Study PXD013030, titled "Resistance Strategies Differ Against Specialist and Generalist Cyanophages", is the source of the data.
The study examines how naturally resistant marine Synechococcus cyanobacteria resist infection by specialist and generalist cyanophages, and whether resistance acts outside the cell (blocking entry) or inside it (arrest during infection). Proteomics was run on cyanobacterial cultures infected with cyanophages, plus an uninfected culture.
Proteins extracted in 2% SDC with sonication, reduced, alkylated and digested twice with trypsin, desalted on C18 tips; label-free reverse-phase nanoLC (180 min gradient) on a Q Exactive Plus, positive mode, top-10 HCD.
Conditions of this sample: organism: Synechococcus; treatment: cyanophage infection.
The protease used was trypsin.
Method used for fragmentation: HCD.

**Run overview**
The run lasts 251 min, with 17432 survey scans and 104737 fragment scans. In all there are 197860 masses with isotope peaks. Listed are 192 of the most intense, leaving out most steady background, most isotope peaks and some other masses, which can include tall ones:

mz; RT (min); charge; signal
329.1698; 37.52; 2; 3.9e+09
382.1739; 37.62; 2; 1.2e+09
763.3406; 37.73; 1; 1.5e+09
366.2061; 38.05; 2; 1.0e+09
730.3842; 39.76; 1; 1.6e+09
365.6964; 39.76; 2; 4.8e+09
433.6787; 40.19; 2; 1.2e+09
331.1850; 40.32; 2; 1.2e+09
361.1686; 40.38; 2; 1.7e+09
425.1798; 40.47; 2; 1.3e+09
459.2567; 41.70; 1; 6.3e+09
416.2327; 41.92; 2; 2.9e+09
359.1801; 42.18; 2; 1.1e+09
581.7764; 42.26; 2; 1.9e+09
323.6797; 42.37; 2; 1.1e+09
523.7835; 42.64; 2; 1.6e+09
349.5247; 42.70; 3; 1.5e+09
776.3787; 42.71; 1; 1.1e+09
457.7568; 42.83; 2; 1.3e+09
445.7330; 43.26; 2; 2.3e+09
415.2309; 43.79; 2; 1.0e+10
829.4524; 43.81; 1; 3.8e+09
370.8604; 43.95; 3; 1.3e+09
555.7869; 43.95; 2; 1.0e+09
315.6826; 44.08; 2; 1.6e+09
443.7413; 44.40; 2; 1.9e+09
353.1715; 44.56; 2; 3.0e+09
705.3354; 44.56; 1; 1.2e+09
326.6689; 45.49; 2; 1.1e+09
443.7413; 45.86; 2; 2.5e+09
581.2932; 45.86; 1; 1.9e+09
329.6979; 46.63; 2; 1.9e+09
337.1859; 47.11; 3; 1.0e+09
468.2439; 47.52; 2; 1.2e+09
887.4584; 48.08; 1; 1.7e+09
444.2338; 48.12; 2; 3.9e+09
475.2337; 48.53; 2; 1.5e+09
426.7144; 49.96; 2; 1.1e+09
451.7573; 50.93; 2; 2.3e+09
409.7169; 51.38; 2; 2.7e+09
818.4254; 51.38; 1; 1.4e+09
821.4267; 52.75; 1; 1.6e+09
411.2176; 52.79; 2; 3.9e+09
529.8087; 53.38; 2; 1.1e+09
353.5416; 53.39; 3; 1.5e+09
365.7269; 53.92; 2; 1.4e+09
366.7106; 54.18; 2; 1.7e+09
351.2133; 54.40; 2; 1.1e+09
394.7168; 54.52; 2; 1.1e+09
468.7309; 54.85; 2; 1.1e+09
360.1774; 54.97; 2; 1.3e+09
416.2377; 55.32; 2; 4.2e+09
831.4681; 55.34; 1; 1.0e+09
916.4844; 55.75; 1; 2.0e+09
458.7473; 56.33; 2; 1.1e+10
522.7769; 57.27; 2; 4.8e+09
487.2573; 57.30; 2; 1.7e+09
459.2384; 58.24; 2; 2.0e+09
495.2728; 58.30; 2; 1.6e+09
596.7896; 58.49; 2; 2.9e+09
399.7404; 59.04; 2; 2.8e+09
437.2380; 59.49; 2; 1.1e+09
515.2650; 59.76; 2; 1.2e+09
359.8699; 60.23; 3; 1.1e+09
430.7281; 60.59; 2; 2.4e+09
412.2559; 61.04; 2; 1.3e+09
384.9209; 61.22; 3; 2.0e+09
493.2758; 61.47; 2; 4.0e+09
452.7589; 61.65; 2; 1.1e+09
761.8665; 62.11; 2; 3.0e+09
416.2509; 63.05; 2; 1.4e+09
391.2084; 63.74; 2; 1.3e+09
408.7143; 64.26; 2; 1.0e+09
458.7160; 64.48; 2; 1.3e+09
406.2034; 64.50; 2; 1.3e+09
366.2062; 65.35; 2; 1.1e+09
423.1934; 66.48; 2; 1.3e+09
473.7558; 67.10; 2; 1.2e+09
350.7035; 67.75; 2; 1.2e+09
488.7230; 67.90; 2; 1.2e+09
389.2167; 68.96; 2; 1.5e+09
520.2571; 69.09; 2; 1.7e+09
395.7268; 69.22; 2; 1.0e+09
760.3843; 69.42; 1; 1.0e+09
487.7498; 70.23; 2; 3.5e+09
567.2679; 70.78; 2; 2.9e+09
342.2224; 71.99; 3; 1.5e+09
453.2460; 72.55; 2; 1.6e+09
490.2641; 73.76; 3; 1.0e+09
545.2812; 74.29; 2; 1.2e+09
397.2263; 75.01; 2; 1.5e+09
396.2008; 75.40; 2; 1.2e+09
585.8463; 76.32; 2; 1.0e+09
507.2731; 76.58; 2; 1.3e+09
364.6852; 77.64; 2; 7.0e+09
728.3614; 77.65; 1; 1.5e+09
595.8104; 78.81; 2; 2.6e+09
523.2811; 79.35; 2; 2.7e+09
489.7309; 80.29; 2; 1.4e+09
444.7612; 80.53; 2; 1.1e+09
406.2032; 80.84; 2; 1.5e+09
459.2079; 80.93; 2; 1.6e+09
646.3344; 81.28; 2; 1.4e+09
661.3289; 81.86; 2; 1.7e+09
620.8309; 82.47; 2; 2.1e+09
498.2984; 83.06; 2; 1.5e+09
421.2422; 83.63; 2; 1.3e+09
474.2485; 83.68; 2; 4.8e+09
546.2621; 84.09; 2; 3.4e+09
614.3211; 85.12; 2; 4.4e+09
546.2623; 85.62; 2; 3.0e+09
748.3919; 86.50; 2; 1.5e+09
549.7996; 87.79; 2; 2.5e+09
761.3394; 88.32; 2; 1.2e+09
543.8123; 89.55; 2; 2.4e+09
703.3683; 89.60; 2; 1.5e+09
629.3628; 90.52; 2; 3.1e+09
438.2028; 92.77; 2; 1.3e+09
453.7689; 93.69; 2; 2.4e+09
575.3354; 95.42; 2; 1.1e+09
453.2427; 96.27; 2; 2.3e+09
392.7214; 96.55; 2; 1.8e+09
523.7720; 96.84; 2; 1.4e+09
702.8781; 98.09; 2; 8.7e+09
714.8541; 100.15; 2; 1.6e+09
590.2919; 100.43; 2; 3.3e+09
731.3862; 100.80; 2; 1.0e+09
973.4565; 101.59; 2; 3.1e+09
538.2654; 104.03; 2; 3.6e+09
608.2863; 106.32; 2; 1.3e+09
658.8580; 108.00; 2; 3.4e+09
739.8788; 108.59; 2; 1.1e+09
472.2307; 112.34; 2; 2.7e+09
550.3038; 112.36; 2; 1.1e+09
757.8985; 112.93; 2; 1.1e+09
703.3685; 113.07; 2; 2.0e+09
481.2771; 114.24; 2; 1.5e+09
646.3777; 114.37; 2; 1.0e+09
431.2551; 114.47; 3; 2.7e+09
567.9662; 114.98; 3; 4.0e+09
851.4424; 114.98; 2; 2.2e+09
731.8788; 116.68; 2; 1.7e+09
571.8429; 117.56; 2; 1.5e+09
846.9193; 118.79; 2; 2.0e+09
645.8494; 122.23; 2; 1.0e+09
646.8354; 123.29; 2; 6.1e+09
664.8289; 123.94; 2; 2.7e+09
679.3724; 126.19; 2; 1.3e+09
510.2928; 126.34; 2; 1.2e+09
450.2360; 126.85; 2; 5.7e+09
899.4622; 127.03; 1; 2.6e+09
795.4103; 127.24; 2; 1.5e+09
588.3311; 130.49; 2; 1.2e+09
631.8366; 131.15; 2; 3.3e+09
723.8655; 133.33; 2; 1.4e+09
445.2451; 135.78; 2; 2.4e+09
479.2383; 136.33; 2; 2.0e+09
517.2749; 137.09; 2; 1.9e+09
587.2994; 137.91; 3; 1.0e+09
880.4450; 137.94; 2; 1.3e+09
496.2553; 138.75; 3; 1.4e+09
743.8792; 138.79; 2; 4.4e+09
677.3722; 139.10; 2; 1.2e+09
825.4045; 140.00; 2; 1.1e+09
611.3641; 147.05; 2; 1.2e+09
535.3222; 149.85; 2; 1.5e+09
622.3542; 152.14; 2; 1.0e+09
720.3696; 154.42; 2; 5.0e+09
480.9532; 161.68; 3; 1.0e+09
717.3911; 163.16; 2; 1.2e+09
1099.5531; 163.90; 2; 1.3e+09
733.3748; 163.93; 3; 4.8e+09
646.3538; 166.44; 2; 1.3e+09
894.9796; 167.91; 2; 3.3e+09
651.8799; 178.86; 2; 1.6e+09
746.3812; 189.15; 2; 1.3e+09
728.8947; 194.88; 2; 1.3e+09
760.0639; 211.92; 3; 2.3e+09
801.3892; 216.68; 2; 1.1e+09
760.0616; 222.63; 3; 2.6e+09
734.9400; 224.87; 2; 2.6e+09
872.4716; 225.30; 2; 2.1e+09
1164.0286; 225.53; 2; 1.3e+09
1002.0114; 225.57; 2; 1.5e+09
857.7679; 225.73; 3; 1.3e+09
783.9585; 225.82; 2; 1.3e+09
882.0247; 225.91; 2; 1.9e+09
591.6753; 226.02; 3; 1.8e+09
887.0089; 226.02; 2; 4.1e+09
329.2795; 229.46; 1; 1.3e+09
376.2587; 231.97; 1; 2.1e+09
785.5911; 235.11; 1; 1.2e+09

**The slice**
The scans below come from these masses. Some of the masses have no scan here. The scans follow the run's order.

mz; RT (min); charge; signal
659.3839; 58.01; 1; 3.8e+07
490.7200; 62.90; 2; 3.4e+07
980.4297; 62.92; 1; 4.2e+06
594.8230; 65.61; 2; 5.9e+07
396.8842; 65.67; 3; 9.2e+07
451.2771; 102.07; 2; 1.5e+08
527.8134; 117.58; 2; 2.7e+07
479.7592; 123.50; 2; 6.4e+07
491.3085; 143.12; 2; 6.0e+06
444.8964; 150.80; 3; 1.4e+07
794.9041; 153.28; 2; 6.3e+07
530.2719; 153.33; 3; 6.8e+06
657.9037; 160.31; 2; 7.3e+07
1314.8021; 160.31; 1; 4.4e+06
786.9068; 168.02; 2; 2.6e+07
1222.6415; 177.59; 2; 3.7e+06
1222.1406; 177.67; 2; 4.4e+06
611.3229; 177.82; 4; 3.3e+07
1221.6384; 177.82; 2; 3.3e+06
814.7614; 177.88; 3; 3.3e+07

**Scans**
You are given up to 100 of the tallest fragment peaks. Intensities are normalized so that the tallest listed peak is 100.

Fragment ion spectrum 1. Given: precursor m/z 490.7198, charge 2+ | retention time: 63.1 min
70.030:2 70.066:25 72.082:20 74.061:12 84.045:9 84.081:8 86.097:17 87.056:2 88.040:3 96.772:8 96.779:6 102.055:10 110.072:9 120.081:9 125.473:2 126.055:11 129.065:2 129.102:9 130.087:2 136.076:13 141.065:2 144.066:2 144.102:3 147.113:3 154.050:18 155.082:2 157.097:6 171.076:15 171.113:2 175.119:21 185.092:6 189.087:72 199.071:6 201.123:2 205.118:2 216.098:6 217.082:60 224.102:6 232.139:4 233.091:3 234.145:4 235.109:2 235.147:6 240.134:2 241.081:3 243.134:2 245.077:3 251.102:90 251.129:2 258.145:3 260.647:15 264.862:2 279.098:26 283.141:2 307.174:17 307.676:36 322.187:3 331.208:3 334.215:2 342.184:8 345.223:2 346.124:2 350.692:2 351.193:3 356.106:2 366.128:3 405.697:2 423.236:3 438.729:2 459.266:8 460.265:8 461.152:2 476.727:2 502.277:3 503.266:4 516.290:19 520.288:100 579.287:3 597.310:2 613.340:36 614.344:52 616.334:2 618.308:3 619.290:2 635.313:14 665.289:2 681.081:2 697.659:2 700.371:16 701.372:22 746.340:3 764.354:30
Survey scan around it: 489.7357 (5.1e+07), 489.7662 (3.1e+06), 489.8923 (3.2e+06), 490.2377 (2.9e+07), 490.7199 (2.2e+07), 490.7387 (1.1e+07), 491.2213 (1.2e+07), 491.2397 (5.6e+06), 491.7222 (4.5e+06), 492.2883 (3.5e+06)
Sequences that fit:
- SEEDPTFR (99%)
Peak assignments: 70.066 = imm(P), 74.061 = imm(T), 84.045 = imm(E-H2O), 88.040 = imm(D), 102.055 = imm(E), 120.081 = imm(F), 175.119 = y(1), 189.087 = a(2), 199.071 = b(2)-H2O, 217.082 = b(2), 260.647 = y(4)^2+, 322.187 = y(2), 346.124 = b(3), 423.236 = y(3), 461.152 = b(4), 502.277 = y(4)-H2O, 503.266 = y(4)-NH3, 520.288 = y(4), 635.313 = y(5), 746.340 = y(6)-H2O, 764.354 = y(6)

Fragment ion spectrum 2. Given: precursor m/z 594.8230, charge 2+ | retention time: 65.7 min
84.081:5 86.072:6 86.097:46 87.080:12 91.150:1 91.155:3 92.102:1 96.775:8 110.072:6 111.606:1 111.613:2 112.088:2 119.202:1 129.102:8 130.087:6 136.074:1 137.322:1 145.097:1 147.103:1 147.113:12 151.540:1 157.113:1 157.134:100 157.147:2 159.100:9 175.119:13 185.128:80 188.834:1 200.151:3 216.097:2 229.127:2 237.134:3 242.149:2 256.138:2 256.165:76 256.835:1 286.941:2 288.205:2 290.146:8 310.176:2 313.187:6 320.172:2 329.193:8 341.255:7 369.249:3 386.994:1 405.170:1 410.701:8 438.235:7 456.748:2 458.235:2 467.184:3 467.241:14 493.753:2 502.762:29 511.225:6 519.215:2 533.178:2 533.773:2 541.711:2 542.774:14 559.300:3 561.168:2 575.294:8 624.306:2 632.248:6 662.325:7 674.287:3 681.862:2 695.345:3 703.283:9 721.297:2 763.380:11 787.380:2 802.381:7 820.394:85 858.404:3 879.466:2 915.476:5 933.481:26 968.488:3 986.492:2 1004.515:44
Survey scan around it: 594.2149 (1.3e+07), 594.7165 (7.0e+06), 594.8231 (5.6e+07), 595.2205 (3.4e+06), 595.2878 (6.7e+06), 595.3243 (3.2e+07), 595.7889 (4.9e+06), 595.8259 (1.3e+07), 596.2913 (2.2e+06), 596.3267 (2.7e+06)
Sequences that fit:
- AIAIGTSHGAYK (99%)
Peak assignments: 84.081 = imm(K-NH3), 86.097 = imm(L/I), 110.072 = imm(H), 129.102 = y(1)-H2O, 130.087 = y(1)-NH3, 136.074 = imm(Y), 147.113 = y(1), 157.134 = a(2), 185.128 = b(2), 242.149 = internal-AIG, 256.165 = b(3), 310.176 = y(2), 341.255 = a(4), 369.249 = b(4), 410.701 = y(8)^2+, 438.235 = y(4), 458.235 = y(9)-H2O^2+, 467.241 = y(9)^2+, 493.753 = y(10)-H2O^2+, 502.762 = y(10)^2+, 559.300 = y(11)^2+, 575.294 = y(5), 662.325 = y(6), 763.380 = y(7), 802.381 = y(8)-H2O, 820.394 = y(8), 879.466 = b(10), 915.476 = y(9)-H2O, 933.481 = y(9), 1004.515 = y(10)

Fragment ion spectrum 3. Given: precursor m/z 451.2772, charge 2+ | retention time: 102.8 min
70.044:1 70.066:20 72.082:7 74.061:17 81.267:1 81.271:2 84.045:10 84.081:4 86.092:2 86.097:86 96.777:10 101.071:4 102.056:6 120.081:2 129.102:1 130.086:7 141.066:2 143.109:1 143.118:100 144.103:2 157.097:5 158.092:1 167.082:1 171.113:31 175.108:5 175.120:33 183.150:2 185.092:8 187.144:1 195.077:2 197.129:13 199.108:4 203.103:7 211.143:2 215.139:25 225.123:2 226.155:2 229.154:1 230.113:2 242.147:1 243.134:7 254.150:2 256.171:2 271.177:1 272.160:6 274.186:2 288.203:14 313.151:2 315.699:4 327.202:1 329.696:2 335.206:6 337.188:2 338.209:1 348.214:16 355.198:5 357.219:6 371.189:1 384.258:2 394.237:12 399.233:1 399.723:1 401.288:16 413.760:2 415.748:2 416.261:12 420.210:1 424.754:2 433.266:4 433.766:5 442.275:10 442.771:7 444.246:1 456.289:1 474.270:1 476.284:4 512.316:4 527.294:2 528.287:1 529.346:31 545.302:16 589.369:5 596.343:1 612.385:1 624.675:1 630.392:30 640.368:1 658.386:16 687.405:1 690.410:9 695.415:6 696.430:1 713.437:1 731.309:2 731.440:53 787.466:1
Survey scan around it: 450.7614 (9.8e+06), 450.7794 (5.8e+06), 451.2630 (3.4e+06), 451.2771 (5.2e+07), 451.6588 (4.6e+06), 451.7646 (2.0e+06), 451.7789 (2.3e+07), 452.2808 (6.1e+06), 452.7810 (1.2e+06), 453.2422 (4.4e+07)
Sequences that fit:
- GLTTQLIR (95%)
Peak assignments: 74.061 = imm(T), 84.045 = imm(Q-NH3), 86.097 = imm(L/I), 101.071 = imm(Q), 143.118 = a(2), 158.092 = y(1)-NH3, 171.113 = b(2), 175.108 = internal-TT-CO, 175.120 = y(1), 185.092 = internal-TT-H2O, 187.144 = internal-LT-CO, 197.129 = internal-LT-H2O, 203.103 = internal-TT, 215.139 = internal-LT, 230.113 = internal-TQ, 242.147 = internal-QL, 254.150 = b(3)-H2O, 271.177 = y(2)-NH3, 272.160 = b(3), 288.203 = y(2), 315.699 = y(5)^2+, 355.198 = b(4)-H2O, 357.219 = y(6)-H2O^2+, 384.258 = y(3)-NH3, 401.288 = y(3), 413.760 = y(7)-H2O^2+, 442.275 = precursor-H2O^2+, 442.771 = precursor-H2O^2+ 13C, 444.246 = internal-LTTQ, 456.289 = internal-TQLI, 512.316 = y(4)-NH3, 529.346 = y(4), 596.343 = b(6)-H2O, 612.385 = y(5)-H2O, 630.392 = y(5), 713.437 = y(6)-H2O, 731.440 = y(6)

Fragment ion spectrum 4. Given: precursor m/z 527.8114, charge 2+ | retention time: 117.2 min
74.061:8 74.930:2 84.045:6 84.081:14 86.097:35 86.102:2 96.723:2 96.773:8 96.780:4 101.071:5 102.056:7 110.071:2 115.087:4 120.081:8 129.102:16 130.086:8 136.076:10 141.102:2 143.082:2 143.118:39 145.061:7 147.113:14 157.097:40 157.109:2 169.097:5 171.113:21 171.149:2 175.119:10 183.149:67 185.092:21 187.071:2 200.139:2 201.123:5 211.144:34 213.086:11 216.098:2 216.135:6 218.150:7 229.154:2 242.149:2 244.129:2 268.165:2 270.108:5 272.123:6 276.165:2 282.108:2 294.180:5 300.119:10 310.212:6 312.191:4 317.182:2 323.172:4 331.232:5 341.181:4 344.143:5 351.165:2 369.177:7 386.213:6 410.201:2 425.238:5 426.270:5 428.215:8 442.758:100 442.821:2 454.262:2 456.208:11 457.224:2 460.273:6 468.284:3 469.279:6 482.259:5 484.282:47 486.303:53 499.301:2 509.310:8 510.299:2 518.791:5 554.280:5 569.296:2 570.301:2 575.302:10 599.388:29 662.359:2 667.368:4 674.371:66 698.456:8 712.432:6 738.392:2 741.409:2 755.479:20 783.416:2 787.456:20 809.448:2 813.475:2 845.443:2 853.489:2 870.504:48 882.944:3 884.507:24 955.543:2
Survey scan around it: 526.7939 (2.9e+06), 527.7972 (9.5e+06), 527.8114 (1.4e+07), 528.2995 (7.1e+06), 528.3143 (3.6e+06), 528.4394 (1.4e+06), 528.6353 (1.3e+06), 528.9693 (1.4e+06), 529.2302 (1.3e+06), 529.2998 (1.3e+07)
Sequences that fit:
- VAPIVDEIAK (99%)
Peak assignments: 84.045 = imm(E-H2O), 84.081 = imm(K-NH3), 86.097 = imm(L/I), 102.056 = imm(E), 129.102 = y(1)-H2O, 130.086 = y(1)-NH3, 143.118 = a(2), 147.113 = y(1), 171.113 = b(2), 200.139 = y(2)-H2O, 201.123 = y(2)-NH3, 218.150 = y(2), 268.165 = b(3), 310.212 = internal-PIV, 331.232 = y(3), 344.143 = internal-VDE, 425.238 = internal-PIVD, 442.758 = y(8)^2+, 457.224 = internal-IVDE, 460.273 = y(4), 554.280 = internal-PIVDE, 575.302 = y(5), 667.368 = internal-PIVDEI, 674.371 = y(6), 787.456 = y(7), 884.507 = y(8), 955.543 = y(9)

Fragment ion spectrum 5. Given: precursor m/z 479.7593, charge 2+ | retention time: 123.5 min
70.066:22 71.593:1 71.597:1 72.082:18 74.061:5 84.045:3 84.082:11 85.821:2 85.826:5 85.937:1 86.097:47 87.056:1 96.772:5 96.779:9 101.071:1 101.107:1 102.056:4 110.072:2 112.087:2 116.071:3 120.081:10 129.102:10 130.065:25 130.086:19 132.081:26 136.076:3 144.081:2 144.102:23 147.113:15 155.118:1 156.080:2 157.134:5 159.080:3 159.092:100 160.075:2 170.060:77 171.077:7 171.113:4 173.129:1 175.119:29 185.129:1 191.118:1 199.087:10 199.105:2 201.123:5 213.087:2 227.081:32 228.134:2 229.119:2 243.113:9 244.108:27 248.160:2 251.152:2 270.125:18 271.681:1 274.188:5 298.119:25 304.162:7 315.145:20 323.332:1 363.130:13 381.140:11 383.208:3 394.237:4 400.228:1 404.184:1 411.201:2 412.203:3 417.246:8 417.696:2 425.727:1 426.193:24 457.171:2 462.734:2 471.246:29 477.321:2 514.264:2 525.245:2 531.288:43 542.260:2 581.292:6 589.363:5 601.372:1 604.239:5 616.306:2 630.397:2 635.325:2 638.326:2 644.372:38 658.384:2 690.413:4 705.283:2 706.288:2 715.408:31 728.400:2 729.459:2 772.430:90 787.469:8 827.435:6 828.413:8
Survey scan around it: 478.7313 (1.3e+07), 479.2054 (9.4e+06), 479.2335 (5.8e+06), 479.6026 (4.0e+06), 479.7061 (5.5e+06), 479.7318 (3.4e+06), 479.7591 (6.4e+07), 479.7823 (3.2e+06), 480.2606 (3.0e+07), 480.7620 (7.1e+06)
Sequences that fit:
- WGAINLER (99%)
Peak assignments: 84.045 = imm(E-H2O), 86.097 = imm(L/I), 87.056 = imm(N), 102.056 = imm(E), 112.087 = imm(R-NH3), 157.134 = internal-AI-CO, 159.092 = imm(W), 175.119 = y(1), 185.129 = internal-AI, 228.134 = internal-IN, 244.108 = b(2), 304.162 = y(2), 315.145 = b(3), 417.246 = y(3), 471.246 = precursor-NH3^2+, 514.264 = y(4)-NH3, 525.245 = b(5)-NH3, 531.288 = y(4), 638.326 = b(6)-NH3, 644.372 = y(5), 715.408 = y(6), 772.430 = y(7)

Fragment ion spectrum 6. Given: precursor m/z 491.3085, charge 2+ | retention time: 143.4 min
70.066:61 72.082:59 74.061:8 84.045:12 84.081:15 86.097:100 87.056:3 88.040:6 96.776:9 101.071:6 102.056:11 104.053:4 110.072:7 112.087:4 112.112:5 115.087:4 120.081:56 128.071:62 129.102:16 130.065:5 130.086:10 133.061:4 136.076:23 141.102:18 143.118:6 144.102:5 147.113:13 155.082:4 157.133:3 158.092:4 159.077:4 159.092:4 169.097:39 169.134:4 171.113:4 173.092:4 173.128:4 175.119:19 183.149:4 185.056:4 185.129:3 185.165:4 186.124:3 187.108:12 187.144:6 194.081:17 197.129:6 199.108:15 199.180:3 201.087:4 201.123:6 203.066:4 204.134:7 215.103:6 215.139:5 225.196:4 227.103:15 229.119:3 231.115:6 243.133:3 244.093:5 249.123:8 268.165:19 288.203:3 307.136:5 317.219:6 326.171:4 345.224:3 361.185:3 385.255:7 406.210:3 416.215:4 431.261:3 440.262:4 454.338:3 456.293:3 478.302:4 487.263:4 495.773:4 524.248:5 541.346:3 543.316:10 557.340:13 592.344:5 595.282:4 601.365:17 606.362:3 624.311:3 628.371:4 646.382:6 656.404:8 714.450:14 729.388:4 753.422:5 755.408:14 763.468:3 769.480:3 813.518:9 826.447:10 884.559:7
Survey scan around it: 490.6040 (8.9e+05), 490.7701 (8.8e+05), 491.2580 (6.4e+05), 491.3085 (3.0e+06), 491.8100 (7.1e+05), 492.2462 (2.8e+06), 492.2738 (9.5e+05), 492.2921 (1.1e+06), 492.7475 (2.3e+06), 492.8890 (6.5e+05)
Sequences that fit:
- PAVLGLNLGK (50%)
- PAVLGINLGK (50%)
The I/L forms fit the peaks equally well.
Peak assignments (best match): 70.066 = imm(P), 72.082 = imm(V), 84.081 = imm(K-NH3), 86.097 = imm(L/I), 87.056 = imm(N), 129.102 = y(1)-H2O, 130.086 = y(1)-NH3, 141.102 = a(2), 147.113 = y(1), 169.097 = b(2), 186.124 = y(2)-H2O, 187.108 = y(2)-NH3, 204.134 = y(2), 268.165 = b(3), 317.219 = y(3), 431.261 = y(4), 601.365 = y(6), 714.450 = y(7), 813.518 = y(8), 884.559 = y(9)

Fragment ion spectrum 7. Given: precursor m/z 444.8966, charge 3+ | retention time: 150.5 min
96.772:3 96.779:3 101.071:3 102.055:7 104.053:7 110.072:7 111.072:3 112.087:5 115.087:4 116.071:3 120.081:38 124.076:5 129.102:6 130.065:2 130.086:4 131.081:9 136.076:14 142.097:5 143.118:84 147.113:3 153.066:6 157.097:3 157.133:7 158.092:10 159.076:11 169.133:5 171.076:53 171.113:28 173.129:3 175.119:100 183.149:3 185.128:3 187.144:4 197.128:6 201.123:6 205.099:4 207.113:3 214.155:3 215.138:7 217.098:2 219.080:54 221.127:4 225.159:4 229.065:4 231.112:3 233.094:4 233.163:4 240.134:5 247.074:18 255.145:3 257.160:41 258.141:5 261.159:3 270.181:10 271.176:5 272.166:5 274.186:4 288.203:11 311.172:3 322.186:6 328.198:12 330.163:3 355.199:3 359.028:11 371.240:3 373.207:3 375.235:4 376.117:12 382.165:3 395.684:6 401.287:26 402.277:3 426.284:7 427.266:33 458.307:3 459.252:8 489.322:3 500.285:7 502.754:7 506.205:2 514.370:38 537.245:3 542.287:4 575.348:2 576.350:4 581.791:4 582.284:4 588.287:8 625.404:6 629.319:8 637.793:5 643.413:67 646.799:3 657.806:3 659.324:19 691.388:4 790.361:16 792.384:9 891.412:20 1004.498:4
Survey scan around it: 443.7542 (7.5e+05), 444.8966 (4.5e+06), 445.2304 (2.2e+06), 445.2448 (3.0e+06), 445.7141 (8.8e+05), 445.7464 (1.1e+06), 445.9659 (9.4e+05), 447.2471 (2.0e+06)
Sequences that fit:
- GLSALTMAEHFR (99%)
Peak assignments: 102.055 = imm(E), 104.053 = imm(M), 110.072 = imm(H), 112.087 = imm(R-NH3), 120.081 = imm(F), 143.118 = a(2), 158.092 = y(1)-NH3, 171.113 = b(2), 175.119 = y(1), 240.134 = b(3)-H2O, 258.141 = b(3), 311.172 = b(4)-H2O, 322.186 = y(2), 330.163 = y(5)^2+, 373.207 = internal-SALT, 395.684 = y(6)^2+, 459.252 = y(3), 502.754 = y(8)^2+, 581.791 = y(10)^2+, 582.284 = y(10)^2+ 13C, 588.287 = y(4), 629.319 = y(11)-H2O^2+, 659.324 = y(5), 790.361 = y(6), 891.412 = y(7), 1004.498 = y(8)

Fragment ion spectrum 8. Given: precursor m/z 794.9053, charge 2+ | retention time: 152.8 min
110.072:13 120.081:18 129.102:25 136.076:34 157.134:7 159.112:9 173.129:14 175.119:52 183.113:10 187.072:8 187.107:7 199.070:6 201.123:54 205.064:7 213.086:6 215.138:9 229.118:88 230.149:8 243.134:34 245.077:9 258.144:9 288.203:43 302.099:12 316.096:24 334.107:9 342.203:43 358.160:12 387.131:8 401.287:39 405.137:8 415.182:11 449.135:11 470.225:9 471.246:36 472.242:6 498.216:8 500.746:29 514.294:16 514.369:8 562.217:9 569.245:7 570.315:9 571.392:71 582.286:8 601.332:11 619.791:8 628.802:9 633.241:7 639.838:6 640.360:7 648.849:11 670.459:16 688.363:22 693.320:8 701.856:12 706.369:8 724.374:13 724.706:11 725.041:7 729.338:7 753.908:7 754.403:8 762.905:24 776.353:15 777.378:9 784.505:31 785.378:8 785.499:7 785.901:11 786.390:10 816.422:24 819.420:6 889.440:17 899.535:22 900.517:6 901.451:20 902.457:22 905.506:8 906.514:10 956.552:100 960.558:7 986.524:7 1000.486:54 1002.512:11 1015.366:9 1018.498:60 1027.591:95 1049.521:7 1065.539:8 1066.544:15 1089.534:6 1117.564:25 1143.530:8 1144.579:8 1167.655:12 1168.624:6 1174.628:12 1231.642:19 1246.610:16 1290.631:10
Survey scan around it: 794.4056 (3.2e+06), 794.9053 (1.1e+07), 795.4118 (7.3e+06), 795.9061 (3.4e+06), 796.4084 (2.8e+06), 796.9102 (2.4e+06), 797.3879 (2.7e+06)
Sequences that fit:
- LDEGM[Oxidation]AGDNVGLLLR (99%)
Peak assignments: 175.119 = y(1), 187.072 = internal-EG, 201.123 = a(2), 205.064 = internal-GM[Oxidation], 229.118 = b(2), 245.077 = internal-DE, 288.203 = y(2), 302.099 = internal-DEG, 316.096 = internal-EGM[Oxidation]-H2O, 334.107 = internal-EGM[Oxidation], 358.160 = b(3), 401.287 = y(3), 405.137 = internal-EGM[Oxidation]A, 415.182 = b(4), 449.135 = internal-DEGM[Oxidation], 498.216 = b(5)-CH4SO, 514.294 = y(10)^2+, 514.369 = y(4), 562.217 = b(5), 571.392 = y(5), 670.459 = y(6), 762.905 = precursor-CH4SO^2+, 784.505 = y(7), 785.499 = y(7) 13C, 785.901 = precursor-H2O^2+, 786.390 = precursor-NH3^2+, 899.535 = y(8), 956.552 = y(9), 1027.591 = y(10), 1167.655 = y(12)-CH4SO, 1174.628 = y(11), 1231.642 = y(12)

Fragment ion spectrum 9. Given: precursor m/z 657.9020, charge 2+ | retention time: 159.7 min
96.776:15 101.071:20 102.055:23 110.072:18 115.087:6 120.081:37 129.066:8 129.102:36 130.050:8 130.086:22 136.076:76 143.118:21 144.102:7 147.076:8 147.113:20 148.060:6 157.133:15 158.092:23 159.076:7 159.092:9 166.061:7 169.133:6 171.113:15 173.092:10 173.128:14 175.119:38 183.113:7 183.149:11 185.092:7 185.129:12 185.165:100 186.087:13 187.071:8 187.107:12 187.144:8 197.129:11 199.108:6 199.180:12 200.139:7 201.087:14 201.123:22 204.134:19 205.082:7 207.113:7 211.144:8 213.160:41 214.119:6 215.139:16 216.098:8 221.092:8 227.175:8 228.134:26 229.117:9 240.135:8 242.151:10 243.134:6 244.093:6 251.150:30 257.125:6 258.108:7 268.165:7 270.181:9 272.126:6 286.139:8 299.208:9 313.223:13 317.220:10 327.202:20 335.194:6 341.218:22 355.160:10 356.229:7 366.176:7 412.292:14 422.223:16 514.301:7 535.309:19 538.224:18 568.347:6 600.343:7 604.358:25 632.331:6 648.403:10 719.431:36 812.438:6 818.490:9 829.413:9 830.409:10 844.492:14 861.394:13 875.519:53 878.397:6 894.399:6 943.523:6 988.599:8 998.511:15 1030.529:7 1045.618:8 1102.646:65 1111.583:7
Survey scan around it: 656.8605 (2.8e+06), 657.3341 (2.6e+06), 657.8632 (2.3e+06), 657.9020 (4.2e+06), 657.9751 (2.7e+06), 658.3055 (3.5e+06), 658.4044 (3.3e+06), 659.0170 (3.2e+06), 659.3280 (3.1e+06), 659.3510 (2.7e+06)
Sequences that fit:
- VLGGLGVAIISTSK (99%)
Peak assignments: 129.102 = y(1)-H2O, 130.086 = y(1)-NH3, 147.113 = y(1), 185.165 = a(2), 213.160 = b(2), 228.134 = internal-LGG, 270.181 = b(3), 299.208 = a(4), 327.202 = b(4), 335.194 = y(3), 341.218 = internal-LGGL, 422.223 = y(4), 535.309 = y(5), 719.431 = y(7), 818.490 = y(8), 875.519 = y(9), 988.599 = y(10), 1045.618 = y(11), 1102.646 = y(12)

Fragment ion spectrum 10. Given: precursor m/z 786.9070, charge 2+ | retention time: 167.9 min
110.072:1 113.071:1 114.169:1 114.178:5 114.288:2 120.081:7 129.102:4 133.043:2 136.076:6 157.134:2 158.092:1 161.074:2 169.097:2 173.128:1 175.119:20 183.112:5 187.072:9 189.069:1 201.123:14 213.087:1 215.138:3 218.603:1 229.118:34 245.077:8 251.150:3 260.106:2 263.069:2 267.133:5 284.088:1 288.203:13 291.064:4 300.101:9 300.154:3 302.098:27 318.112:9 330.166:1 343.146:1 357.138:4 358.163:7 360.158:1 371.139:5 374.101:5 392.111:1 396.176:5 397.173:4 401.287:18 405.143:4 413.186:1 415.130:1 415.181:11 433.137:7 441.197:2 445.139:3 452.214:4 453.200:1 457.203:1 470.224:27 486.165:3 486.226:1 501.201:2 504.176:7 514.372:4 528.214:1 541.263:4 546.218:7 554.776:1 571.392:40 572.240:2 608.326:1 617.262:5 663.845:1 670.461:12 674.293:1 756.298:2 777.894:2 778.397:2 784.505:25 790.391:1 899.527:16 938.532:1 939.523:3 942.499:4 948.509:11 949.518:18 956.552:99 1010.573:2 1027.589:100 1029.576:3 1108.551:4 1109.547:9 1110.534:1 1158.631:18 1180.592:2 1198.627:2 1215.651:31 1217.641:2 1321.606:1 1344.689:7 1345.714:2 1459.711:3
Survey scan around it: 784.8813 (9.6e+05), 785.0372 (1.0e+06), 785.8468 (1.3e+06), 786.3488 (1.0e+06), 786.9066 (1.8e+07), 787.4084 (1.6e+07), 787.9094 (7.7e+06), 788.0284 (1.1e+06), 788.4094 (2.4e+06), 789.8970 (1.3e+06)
Relative to scan 8, the neutral mass is about 16.00 Da lighter. The peaks in common include that scan's y(3), y(4), y(5), y(6), y(7), y(8), y(9) and y(10). Moved by the same mass: scan 8's b(5) to 546.218, y(11) to 1158.631, y(12) to 1215.651.
Sequences that fit:
- LDEGMAGDNVGLLLR (99%)
Peak assignments: 158.092 = y(1)-NH3, 161.074 = internal-GM-CO, 175.119 = y(1), 187.072 = internal-EG, 189.069 = internal-GM, 201.123 = a(2), 229.118 = b(2), 245.077 = internal-DE, 260.106 = internal-GMA, 284.088 = internal-DEG-H2O, 288.203 = y(2), 300.101 = internal-EGM-H2O, 302.098 = internal-DEG, 318.112 = internal-EGM, 330.166 = a(3), 358.163 = b(3), 397.173 = b(4)-H2O, 401.287 = y(3), 415.181 = b(4), 433.137 = internal-DEGM, 514.372 = y(4), 528.214 = b(5)-H2O, 546.218 = b(5), 571.392 = y(5), 608.326 = y(12)^2+, 617.262 = b(6), 663.845 = y(13)-H2O^2+, 670.461 = y(6), 777.894 = precursor-H2O^2+, 778.397 = precursor-NH3^2+, 784.505 = y(7), 899.527 = y(8), 938.532 = y(9)-H2O, 939.523 = y(9)-NH3, 956.552 = y(9), 1010.573 = y(10)-NH3, 1027.589 = y(10), 1158.631 = y(11), 1198.627 = y(12)-NH3, 1215.651 = y(12), 1344.689 = y(13), 1345.714 = y(13) 13C, 1459.711 = y(14)

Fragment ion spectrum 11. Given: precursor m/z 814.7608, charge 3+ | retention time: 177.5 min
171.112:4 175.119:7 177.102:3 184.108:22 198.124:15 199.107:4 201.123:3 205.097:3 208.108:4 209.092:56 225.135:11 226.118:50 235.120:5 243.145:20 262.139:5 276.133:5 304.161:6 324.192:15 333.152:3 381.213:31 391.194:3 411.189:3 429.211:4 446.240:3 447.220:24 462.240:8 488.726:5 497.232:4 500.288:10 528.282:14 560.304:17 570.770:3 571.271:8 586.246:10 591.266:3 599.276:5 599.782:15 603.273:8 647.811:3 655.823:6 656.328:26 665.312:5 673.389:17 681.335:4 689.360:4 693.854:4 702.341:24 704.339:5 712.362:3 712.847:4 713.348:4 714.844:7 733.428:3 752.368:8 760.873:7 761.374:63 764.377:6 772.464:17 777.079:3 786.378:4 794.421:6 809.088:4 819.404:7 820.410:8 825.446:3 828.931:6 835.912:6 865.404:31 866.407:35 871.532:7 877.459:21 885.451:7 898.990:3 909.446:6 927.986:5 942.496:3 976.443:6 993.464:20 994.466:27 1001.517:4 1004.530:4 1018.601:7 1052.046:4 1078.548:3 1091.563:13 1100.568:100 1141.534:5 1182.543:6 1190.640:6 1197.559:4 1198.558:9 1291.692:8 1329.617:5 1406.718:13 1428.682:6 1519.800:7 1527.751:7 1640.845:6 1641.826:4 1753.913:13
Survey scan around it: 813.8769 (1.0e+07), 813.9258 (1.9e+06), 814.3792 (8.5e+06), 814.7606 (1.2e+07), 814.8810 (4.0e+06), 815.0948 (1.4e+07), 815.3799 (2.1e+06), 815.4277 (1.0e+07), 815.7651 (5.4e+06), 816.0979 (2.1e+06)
Sequences that fit:
- NKPTFTPHLDTGDFVIVVNAEK (90%)
- NKPTFTPHLDTGDFVVIVNAEK (5%)
Two adjacent residues could be the other way round.
Peak assignments (best match): 225.135 = b(2)-H2O, 226.118 = b(2)-NH3, 243.145 = b(2), 447.220 = internal-PTFT, 462.240 = b(8)^2+, 560.304 = y(5), 681.335 = internal-PTFTPH, 689.360 = b(6), 704.339 = b(13)-NH3^2+, 712.847 = b(13)^2+, 713.348 = b(13)^2+ 13C, 772.464 = y(7), 786.378 = b(14)^2+, 809.088 = precursor-NH3^3+, 828.931 = y(15)^2+, 835.912 = b(15)^2+, 871.532 = y(8), 877.459 = y(16)^2+, 927.986 = y(17)^2+, 1001.517 = y(18)^2+, 1018.601 = y(9), 1052.046 = y(19)^2+, 1091.563 = y(20)-H2O^2+, 1100.568 = y(20)^2+, 1190.640 = y(11), 1291.692 = y(12), 1406.718 = y(13), 1519.800 = y(14), 1753.913 = y(16)

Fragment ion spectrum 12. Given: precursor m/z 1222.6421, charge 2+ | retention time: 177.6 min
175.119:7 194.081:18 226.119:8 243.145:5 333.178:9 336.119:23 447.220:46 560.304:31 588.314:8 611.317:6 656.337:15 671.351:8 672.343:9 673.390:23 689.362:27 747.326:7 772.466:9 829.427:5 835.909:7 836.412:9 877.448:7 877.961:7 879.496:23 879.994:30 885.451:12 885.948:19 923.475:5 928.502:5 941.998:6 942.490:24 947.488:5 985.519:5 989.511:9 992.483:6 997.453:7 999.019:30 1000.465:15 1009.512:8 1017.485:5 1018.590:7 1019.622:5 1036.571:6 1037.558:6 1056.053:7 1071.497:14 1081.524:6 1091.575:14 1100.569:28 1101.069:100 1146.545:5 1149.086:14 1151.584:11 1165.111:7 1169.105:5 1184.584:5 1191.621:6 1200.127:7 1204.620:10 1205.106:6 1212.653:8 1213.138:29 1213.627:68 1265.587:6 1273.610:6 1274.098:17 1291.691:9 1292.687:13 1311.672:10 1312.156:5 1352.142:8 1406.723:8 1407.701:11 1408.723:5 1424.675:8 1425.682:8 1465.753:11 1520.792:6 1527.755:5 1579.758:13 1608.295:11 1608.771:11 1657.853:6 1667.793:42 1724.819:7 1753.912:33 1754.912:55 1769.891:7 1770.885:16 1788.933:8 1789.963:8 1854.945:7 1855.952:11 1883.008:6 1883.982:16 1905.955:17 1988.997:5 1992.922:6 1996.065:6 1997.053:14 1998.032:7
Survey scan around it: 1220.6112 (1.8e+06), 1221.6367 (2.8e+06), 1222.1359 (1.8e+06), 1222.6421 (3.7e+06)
Sequences that fit:
- NKPTFTPHLDTGDFVIVVNAEK via the M+2 peak (65%)
- NKPTFTPHLDTGDFVVIVNAEK via the M+2 peak (20%)
Two adjacent residues could be the other way round.
Peak assignments (best match): 226.119 = b(2)-NH3, 243.145 = b(2), 447.220 = internal-PTFT, 560.304 = y(5), 588.314 = b(5), 671.351 = b(6)-H2O, 672.343 = b(6)-NH3, 689.362 = b(6), 772.466 = y(7), 835.909 = b(15)^2+, 836.412 = b(15)^2+ 13C, 877.448 = y(16)^2+, 877.961 = y(16)^2+ 13C, 923.475 = b(8), 941.998 = b(17)^2+, 942.490 = b(17)^2+ 13C, 1018.590 = y(9), 1036.571 = b(9), 1037.558 = b(9) 13C, 1091.575 = y(20)-H2O^2+, 1100.569 = y(20)^2+, 1101.069 = y(20)^2+ 13C, 1151.584 = b(10), 1212.653 = precursor-H2O^2+, 1213.138 = precursor-NH3^2+, 1213.627 = precursor-NH3^2+ 13C, 1291.691 = y(12), 1292.687 = y(12) 13C, 1406.723 = y(13), 1424.675 = b(13), 1425.682 = b(13) 13C, 1753.912 = y(16), 1754.912 = y(16) 13C, 1854.945 = y(17), 1855.952 = y(17) 13C, 1883.008 = b(17), 1883.982 = b(17) 13C

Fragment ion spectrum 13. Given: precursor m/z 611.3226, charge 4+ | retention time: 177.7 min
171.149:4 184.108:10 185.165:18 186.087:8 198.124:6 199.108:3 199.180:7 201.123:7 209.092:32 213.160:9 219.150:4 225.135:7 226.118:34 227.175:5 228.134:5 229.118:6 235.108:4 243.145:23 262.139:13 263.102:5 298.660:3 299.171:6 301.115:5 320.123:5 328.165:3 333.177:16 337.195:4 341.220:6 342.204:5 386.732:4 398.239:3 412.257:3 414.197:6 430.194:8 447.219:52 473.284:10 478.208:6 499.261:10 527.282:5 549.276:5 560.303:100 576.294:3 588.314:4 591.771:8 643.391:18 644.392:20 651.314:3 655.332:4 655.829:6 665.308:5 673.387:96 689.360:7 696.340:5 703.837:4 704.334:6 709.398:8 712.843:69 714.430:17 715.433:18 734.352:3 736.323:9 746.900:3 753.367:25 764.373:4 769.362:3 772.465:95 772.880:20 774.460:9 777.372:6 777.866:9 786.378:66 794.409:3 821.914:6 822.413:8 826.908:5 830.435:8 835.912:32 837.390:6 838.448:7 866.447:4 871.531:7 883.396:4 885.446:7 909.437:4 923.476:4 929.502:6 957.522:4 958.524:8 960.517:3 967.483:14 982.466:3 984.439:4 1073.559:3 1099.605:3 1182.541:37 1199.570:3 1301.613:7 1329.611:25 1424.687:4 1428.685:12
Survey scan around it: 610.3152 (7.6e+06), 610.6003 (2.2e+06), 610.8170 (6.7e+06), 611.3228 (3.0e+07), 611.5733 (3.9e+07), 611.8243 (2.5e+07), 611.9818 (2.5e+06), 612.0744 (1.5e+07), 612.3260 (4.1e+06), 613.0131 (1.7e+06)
Same neutral mass as scan 11, at another charge and at about the same time. Recurring here: scan 11's b(2), b(6), b(13)^2+, b(14)^2+, b(15)^2+, y(5), y(7) and y(8).
Sequences that fit:
- NKPTFTPHLDTGDFVIVVNAEK (75%)
- NKPTFTPHLDTGDFVVIVNAEK (25%)
Two adjacent residues could be the other way round.
Peak assignments (best match): 225.135 = b(2)-H2O, 226.118 = b(2)-NH3, 243.145 = b(2), 320.123 = internal-GDF, 386.732 = y(7)^2+, 414.197 = internal-VNAE, 447.219 = internal-PTFT, 560.303 = y(5), 576.294 = b(10)^2+, 588.314 = b(5), 655.332 = b(12)^2+, 655.829 = b(12)^2+ 13C, 689.360 = b(6), 704.334 = b(13)-NH3^2+, 712.843 = b(13)^2+, 772.465 = y(7), 777.372 = b(14)-H2O^2+, 777.866 = b(14)-NH3^2+, 786.378 = b(14)^2+, 826.908 = b(15)-H2O^2+, 835.912 = b(15)^2+, 871.531 = y(8), 923.476 = b(8), 1424.687 = b(13)

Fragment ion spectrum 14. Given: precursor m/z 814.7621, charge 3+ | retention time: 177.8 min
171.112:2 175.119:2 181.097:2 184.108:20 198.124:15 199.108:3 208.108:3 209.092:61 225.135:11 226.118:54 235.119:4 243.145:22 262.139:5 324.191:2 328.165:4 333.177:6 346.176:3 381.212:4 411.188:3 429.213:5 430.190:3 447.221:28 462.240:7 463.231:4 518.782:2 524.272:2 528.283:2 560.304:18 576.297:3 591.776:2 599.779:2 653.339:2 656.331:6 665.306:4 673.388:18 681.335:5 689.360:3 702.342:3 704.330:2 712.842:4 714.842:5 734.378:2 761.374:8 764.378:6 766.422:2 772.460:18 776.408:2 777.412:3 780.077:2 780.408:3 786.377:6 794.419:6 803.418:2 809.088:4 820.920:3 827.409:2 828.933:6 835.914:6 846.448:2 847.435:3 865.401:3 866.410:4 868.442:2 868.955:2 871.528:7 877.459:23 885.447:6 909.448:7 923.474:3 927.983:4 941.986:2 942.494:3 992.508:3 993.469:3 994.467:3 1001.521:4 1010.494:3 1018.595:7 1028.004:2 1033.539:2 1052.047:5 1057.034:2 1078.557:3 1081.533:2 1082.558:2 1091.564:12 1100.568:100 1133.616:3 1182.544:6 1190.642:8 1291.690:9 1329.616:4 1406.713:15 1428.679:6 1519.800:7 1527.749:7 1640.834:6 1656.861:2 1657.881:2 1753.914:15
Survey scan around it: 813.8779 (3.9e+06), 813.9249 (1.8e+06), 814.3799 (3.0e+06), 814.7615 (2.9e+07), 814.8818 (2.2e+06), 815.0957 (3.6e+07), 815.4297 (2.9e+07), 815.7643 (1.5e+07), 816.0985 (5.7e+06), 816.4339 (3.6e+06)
Same precursor as scan 11 and at about the same time. The peaks in common include that scan's y(14), y(15)^2+, y(16), y(16)^2+, y(17)^2+, y(18)^2+, y(19)^2+ and y(20)^2+.
Sequences that fit:
- NKPTFTPHLDTGDFVIVVNAEK (90%)
- NKPTFTPHLDTGDFVVIVNAEK (5%)
Two adjacent residues could be the other way round.
Peak assignments (best match): 171.112 = internal-PT-CO, 181.097 = internal-PT-H2O, 199.108 = internal-PT, 225.135 = b(2)-H2O, 226.118 = b(2)-NH3, 235.119 = internal-PH, 243.145 = b(2), 328.165 = internal-PTF-H2O, 346.176 = internal-PTF, 447.221 = internal-PTFT, 462.240 = b(8)^2+, 463.231 = internal-PHLD, 518.782 = b(9)^2+, 560.304 = y(5), 576.297 = b(10)^2+, 681.335 = internal-PTFTPH, 689.360 = b(6), 704.330 = b(13)-NH3^2+, 712.842 = b(13)^2+, 772.460 = y(7), 786.377 = b(14)^2+, 809.088 = precursor-NH3^3+, 828.933 = y(15)^2+, 835.914 = b(15)^2+, 868.955 = y(16)-NH3^2+, 871.528 = y(8), 877.459 = y(16)^2+, 923.474 = b(8), 927.983 = y(17)^2+, 941.986 = b(17)^2+, 942.494 = b(17)^2+ 13C, 992.508 = y(18)-H2O^2+, 1001.521 = y(18)^2+, 1018.595 = y(9), 1052.047 = y(19)^2+, 1091.564 = y(20)-H2O^2+, 1100.568 = y(20)^2+, 1133.616 = y(10), 1190.642 = y(11), 1291.690 = y(12), 1406.713 = y(13), 1519.800 = y(14), 1656.861 = y(15), 1657.881 = y(15) 13C, 1753.914 = y(16)

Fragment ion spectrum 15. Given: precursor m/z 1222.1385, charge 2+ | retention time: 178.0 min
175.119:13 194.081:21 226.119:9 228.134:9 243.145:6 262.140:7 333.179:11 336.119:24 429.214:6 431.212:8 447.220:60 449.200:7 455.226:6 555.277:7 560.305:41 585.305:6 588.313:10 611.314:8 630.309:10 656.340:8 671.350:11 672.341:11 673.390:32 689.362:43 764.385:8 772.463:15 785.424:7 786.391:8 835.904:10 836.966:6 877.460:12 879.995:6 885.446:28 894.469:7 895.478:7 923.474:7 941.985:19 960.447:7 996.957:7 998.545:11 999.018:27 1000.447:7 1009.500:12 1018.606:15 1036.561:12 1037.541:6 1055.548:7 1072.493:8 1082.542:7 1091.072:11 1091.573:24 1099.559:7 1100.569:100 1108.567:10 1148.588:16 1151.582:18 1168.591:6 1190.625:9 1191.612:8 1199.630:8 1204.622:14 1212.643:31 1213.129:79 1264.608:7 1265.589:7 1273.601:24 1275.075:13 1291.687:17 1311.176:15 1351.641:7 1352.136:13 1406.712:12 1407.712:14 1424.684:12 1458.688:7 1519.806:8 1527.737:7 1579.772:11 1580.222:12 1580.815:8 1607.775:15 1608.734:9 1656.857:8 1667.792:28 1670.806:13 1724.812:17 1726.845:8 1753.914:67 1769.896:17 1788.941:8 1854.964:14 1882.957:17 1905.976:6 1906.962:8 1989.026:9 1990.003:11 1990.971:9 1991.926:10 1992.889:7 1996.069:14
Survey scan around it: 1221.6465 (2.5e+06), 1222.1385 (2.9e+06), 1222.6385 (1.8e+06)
Sequences that fit:
- NKPTFTPHLDTGDFVIVVNAEK via the M+1 peak (70%)
- NKPTFTPHLDTGDFVVIVNAEK via the M+1 peak (30%)
Two adjacent residues could be the other way round.
Peak assignments (best match): 226.119 = b(2)-NH3, 243.145 = b(2), 447.220 = internal-PTFT, 560.305 = y(5), 588.313 = b(5), 671.350 = b(6)-H2O, 672.341 = b(6)-NH3, 689.362 = b(6), 772.463 = y(7), 835.904 = b(15)^2+, 877.460 = y(16)^2+, 895.478 = a(8), 923.474 = b(8), 941.985 = b(17)^2+, 1018.606 = y(9), 1036.561 = b(9), 1091.573 = y(20)-H2O^2+, 1100.569 = y(20)^2+, 1148.588 = b(21)^2+, 1151.582 = b(10), 1190.625 = y(11), 1191.612 = y(11) 13C, 1212.643 = precursor-H2O^2+, 1213.129 = precursor-NH3^2+, 1291.687 = y(12), 1406.712 = y(13), 1407.712 = y(13) 13C, 1424.684 = b(13), 1519.806 = y(14), 1656.857 = y(15), 1670.806 = b(15), 1753.914 = y(16), 1854.964 = y(17), 1882.957 = b(17)

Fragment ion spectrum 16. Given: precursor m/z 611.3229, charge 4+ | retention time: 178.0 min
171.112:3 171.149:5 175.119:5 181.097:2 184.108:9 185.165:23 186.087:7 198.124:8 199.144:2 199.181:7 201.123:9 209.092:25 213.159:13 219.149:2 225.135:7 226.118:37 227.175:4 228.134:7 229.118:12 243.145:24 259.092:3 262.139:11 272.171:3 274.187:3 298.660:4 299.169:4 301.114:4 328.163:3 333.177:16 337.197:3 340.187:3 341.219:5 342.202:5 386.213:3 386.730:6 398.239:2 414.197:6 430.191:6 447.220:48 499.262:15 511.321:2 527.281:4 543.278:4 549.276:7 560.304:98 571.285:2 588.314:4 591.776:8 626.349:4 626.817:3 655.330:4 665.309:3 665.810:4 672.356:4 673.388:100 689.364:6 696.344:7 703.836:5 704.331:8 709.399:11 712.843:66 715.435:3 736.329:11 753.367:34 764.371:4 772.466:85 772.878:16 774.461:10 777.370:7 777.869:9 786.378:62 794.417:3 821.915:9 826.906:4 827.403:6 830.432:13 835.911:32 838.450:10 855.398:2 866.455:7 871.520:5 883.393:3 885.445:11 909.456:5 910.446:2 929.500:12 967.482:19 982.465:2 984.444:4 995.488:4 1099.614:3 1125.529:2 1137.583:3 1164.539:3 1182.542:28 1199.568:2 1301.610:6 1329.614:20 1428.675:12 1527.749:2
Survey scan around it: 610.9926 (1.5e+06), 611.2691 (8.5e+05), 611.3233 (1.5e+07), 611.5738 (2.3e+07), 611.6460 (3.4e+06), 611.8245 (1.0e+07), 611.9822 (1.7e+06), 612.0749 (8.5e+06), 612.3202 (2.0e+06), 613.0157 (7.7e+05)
The same neutral mass as scan 11, at another charge. The peaks in common include that scan's b(2), b(6), b(13)^2+, b(14)^2+, b(15)^2+, y(5) and y(8).
Sequences that fit:
- NKPTFTPHLDTGDFVIVVNAEK (65%)
- NKPTFTPHLDTGDFVVIVNAEK (30%)
Two adjacent residues could be the other way round.
Peak assignments (best match): 171.149 = internal-VV-CO, 185.165 = internal-VI-CO, 186.087 = internal-NA, 199.144 = internal-VV, 201.123 = internal-LD-CO, 213.159 = internal-VI, 225.135 = b(2)-H2O, 226.118 = b(2)-NH3, 229.118 = internal-LD, 243.145 = b(2), 386.730 = y(7)^2+, 414.197 = internal-VNAE, 447.220 = internal-PTFT, 543.278 = y(5)-NH3, 560.304 = y(5), 571.285 = b(5)-NH3, 588.314 = b(5), 626.817 = b(11)^2+, 655.330 = b(12)^2+, 689.364 = b(6), 704.331 = b(13)-NH3^2+, 712.843 = b(13)^2+, 777.370 = b(14)-H2O^2+, 777.869 = b(14)-NH3^2+, 786.378 = b(14)^2+, 826.906 = b(15)-H2O^2+, 827.403 = b(15)-NH3^2+, 835.911 = b(15)^2+, 871.520 = y(8)

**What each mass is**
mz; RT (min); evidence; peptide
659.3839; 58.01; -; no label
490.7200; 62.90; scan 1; SEEDPTFR
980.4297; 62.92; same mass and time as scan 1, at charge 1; SEEDPTFR
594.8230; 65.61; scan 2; AIAIGTSHGAYK
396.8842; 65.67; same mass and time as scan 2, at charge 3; AIAIGTSHGAYK
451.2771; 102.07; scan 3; GLTTQLIR
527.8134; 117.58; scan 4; VAPIVDEIAK
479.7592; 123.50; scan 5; WGAINLER
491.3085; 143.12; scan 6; PAVLGLNLGK (I or L uncertain)
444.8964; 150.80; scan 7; GLSALTMAEHFR
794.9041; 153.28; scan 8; LDEGM[Oxidation]AGDNVGLLLR
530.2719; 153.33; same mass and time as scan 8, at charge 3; LDEGM[Oxidation]AGDNVGLLLR
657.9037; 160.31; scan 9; VLGGLGVAIISTSK
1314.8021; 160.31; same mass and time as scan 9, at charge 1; VLGGLGVAIISTSK
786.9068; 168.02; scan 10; LDEGMAGDNVGLLLR
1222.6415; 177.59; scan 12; NKPTFTPHLDTGDFVIVVNAEK via the M+2 peak (uncertain)
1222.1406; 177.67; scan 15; NKPTFTPHLDTGDFVIVVNAEK via the M+1 peak (uncertain)
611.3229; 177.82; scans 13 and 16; NKPTFTPHLDTGDFVIVVNAEK (uncertain)
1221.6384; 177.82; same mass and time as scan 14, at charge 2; NKPTFTPHLDTGDFVIVVNAEK
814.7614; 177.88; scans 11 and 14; NKPTFTPHLDTGDFVIVVNAEK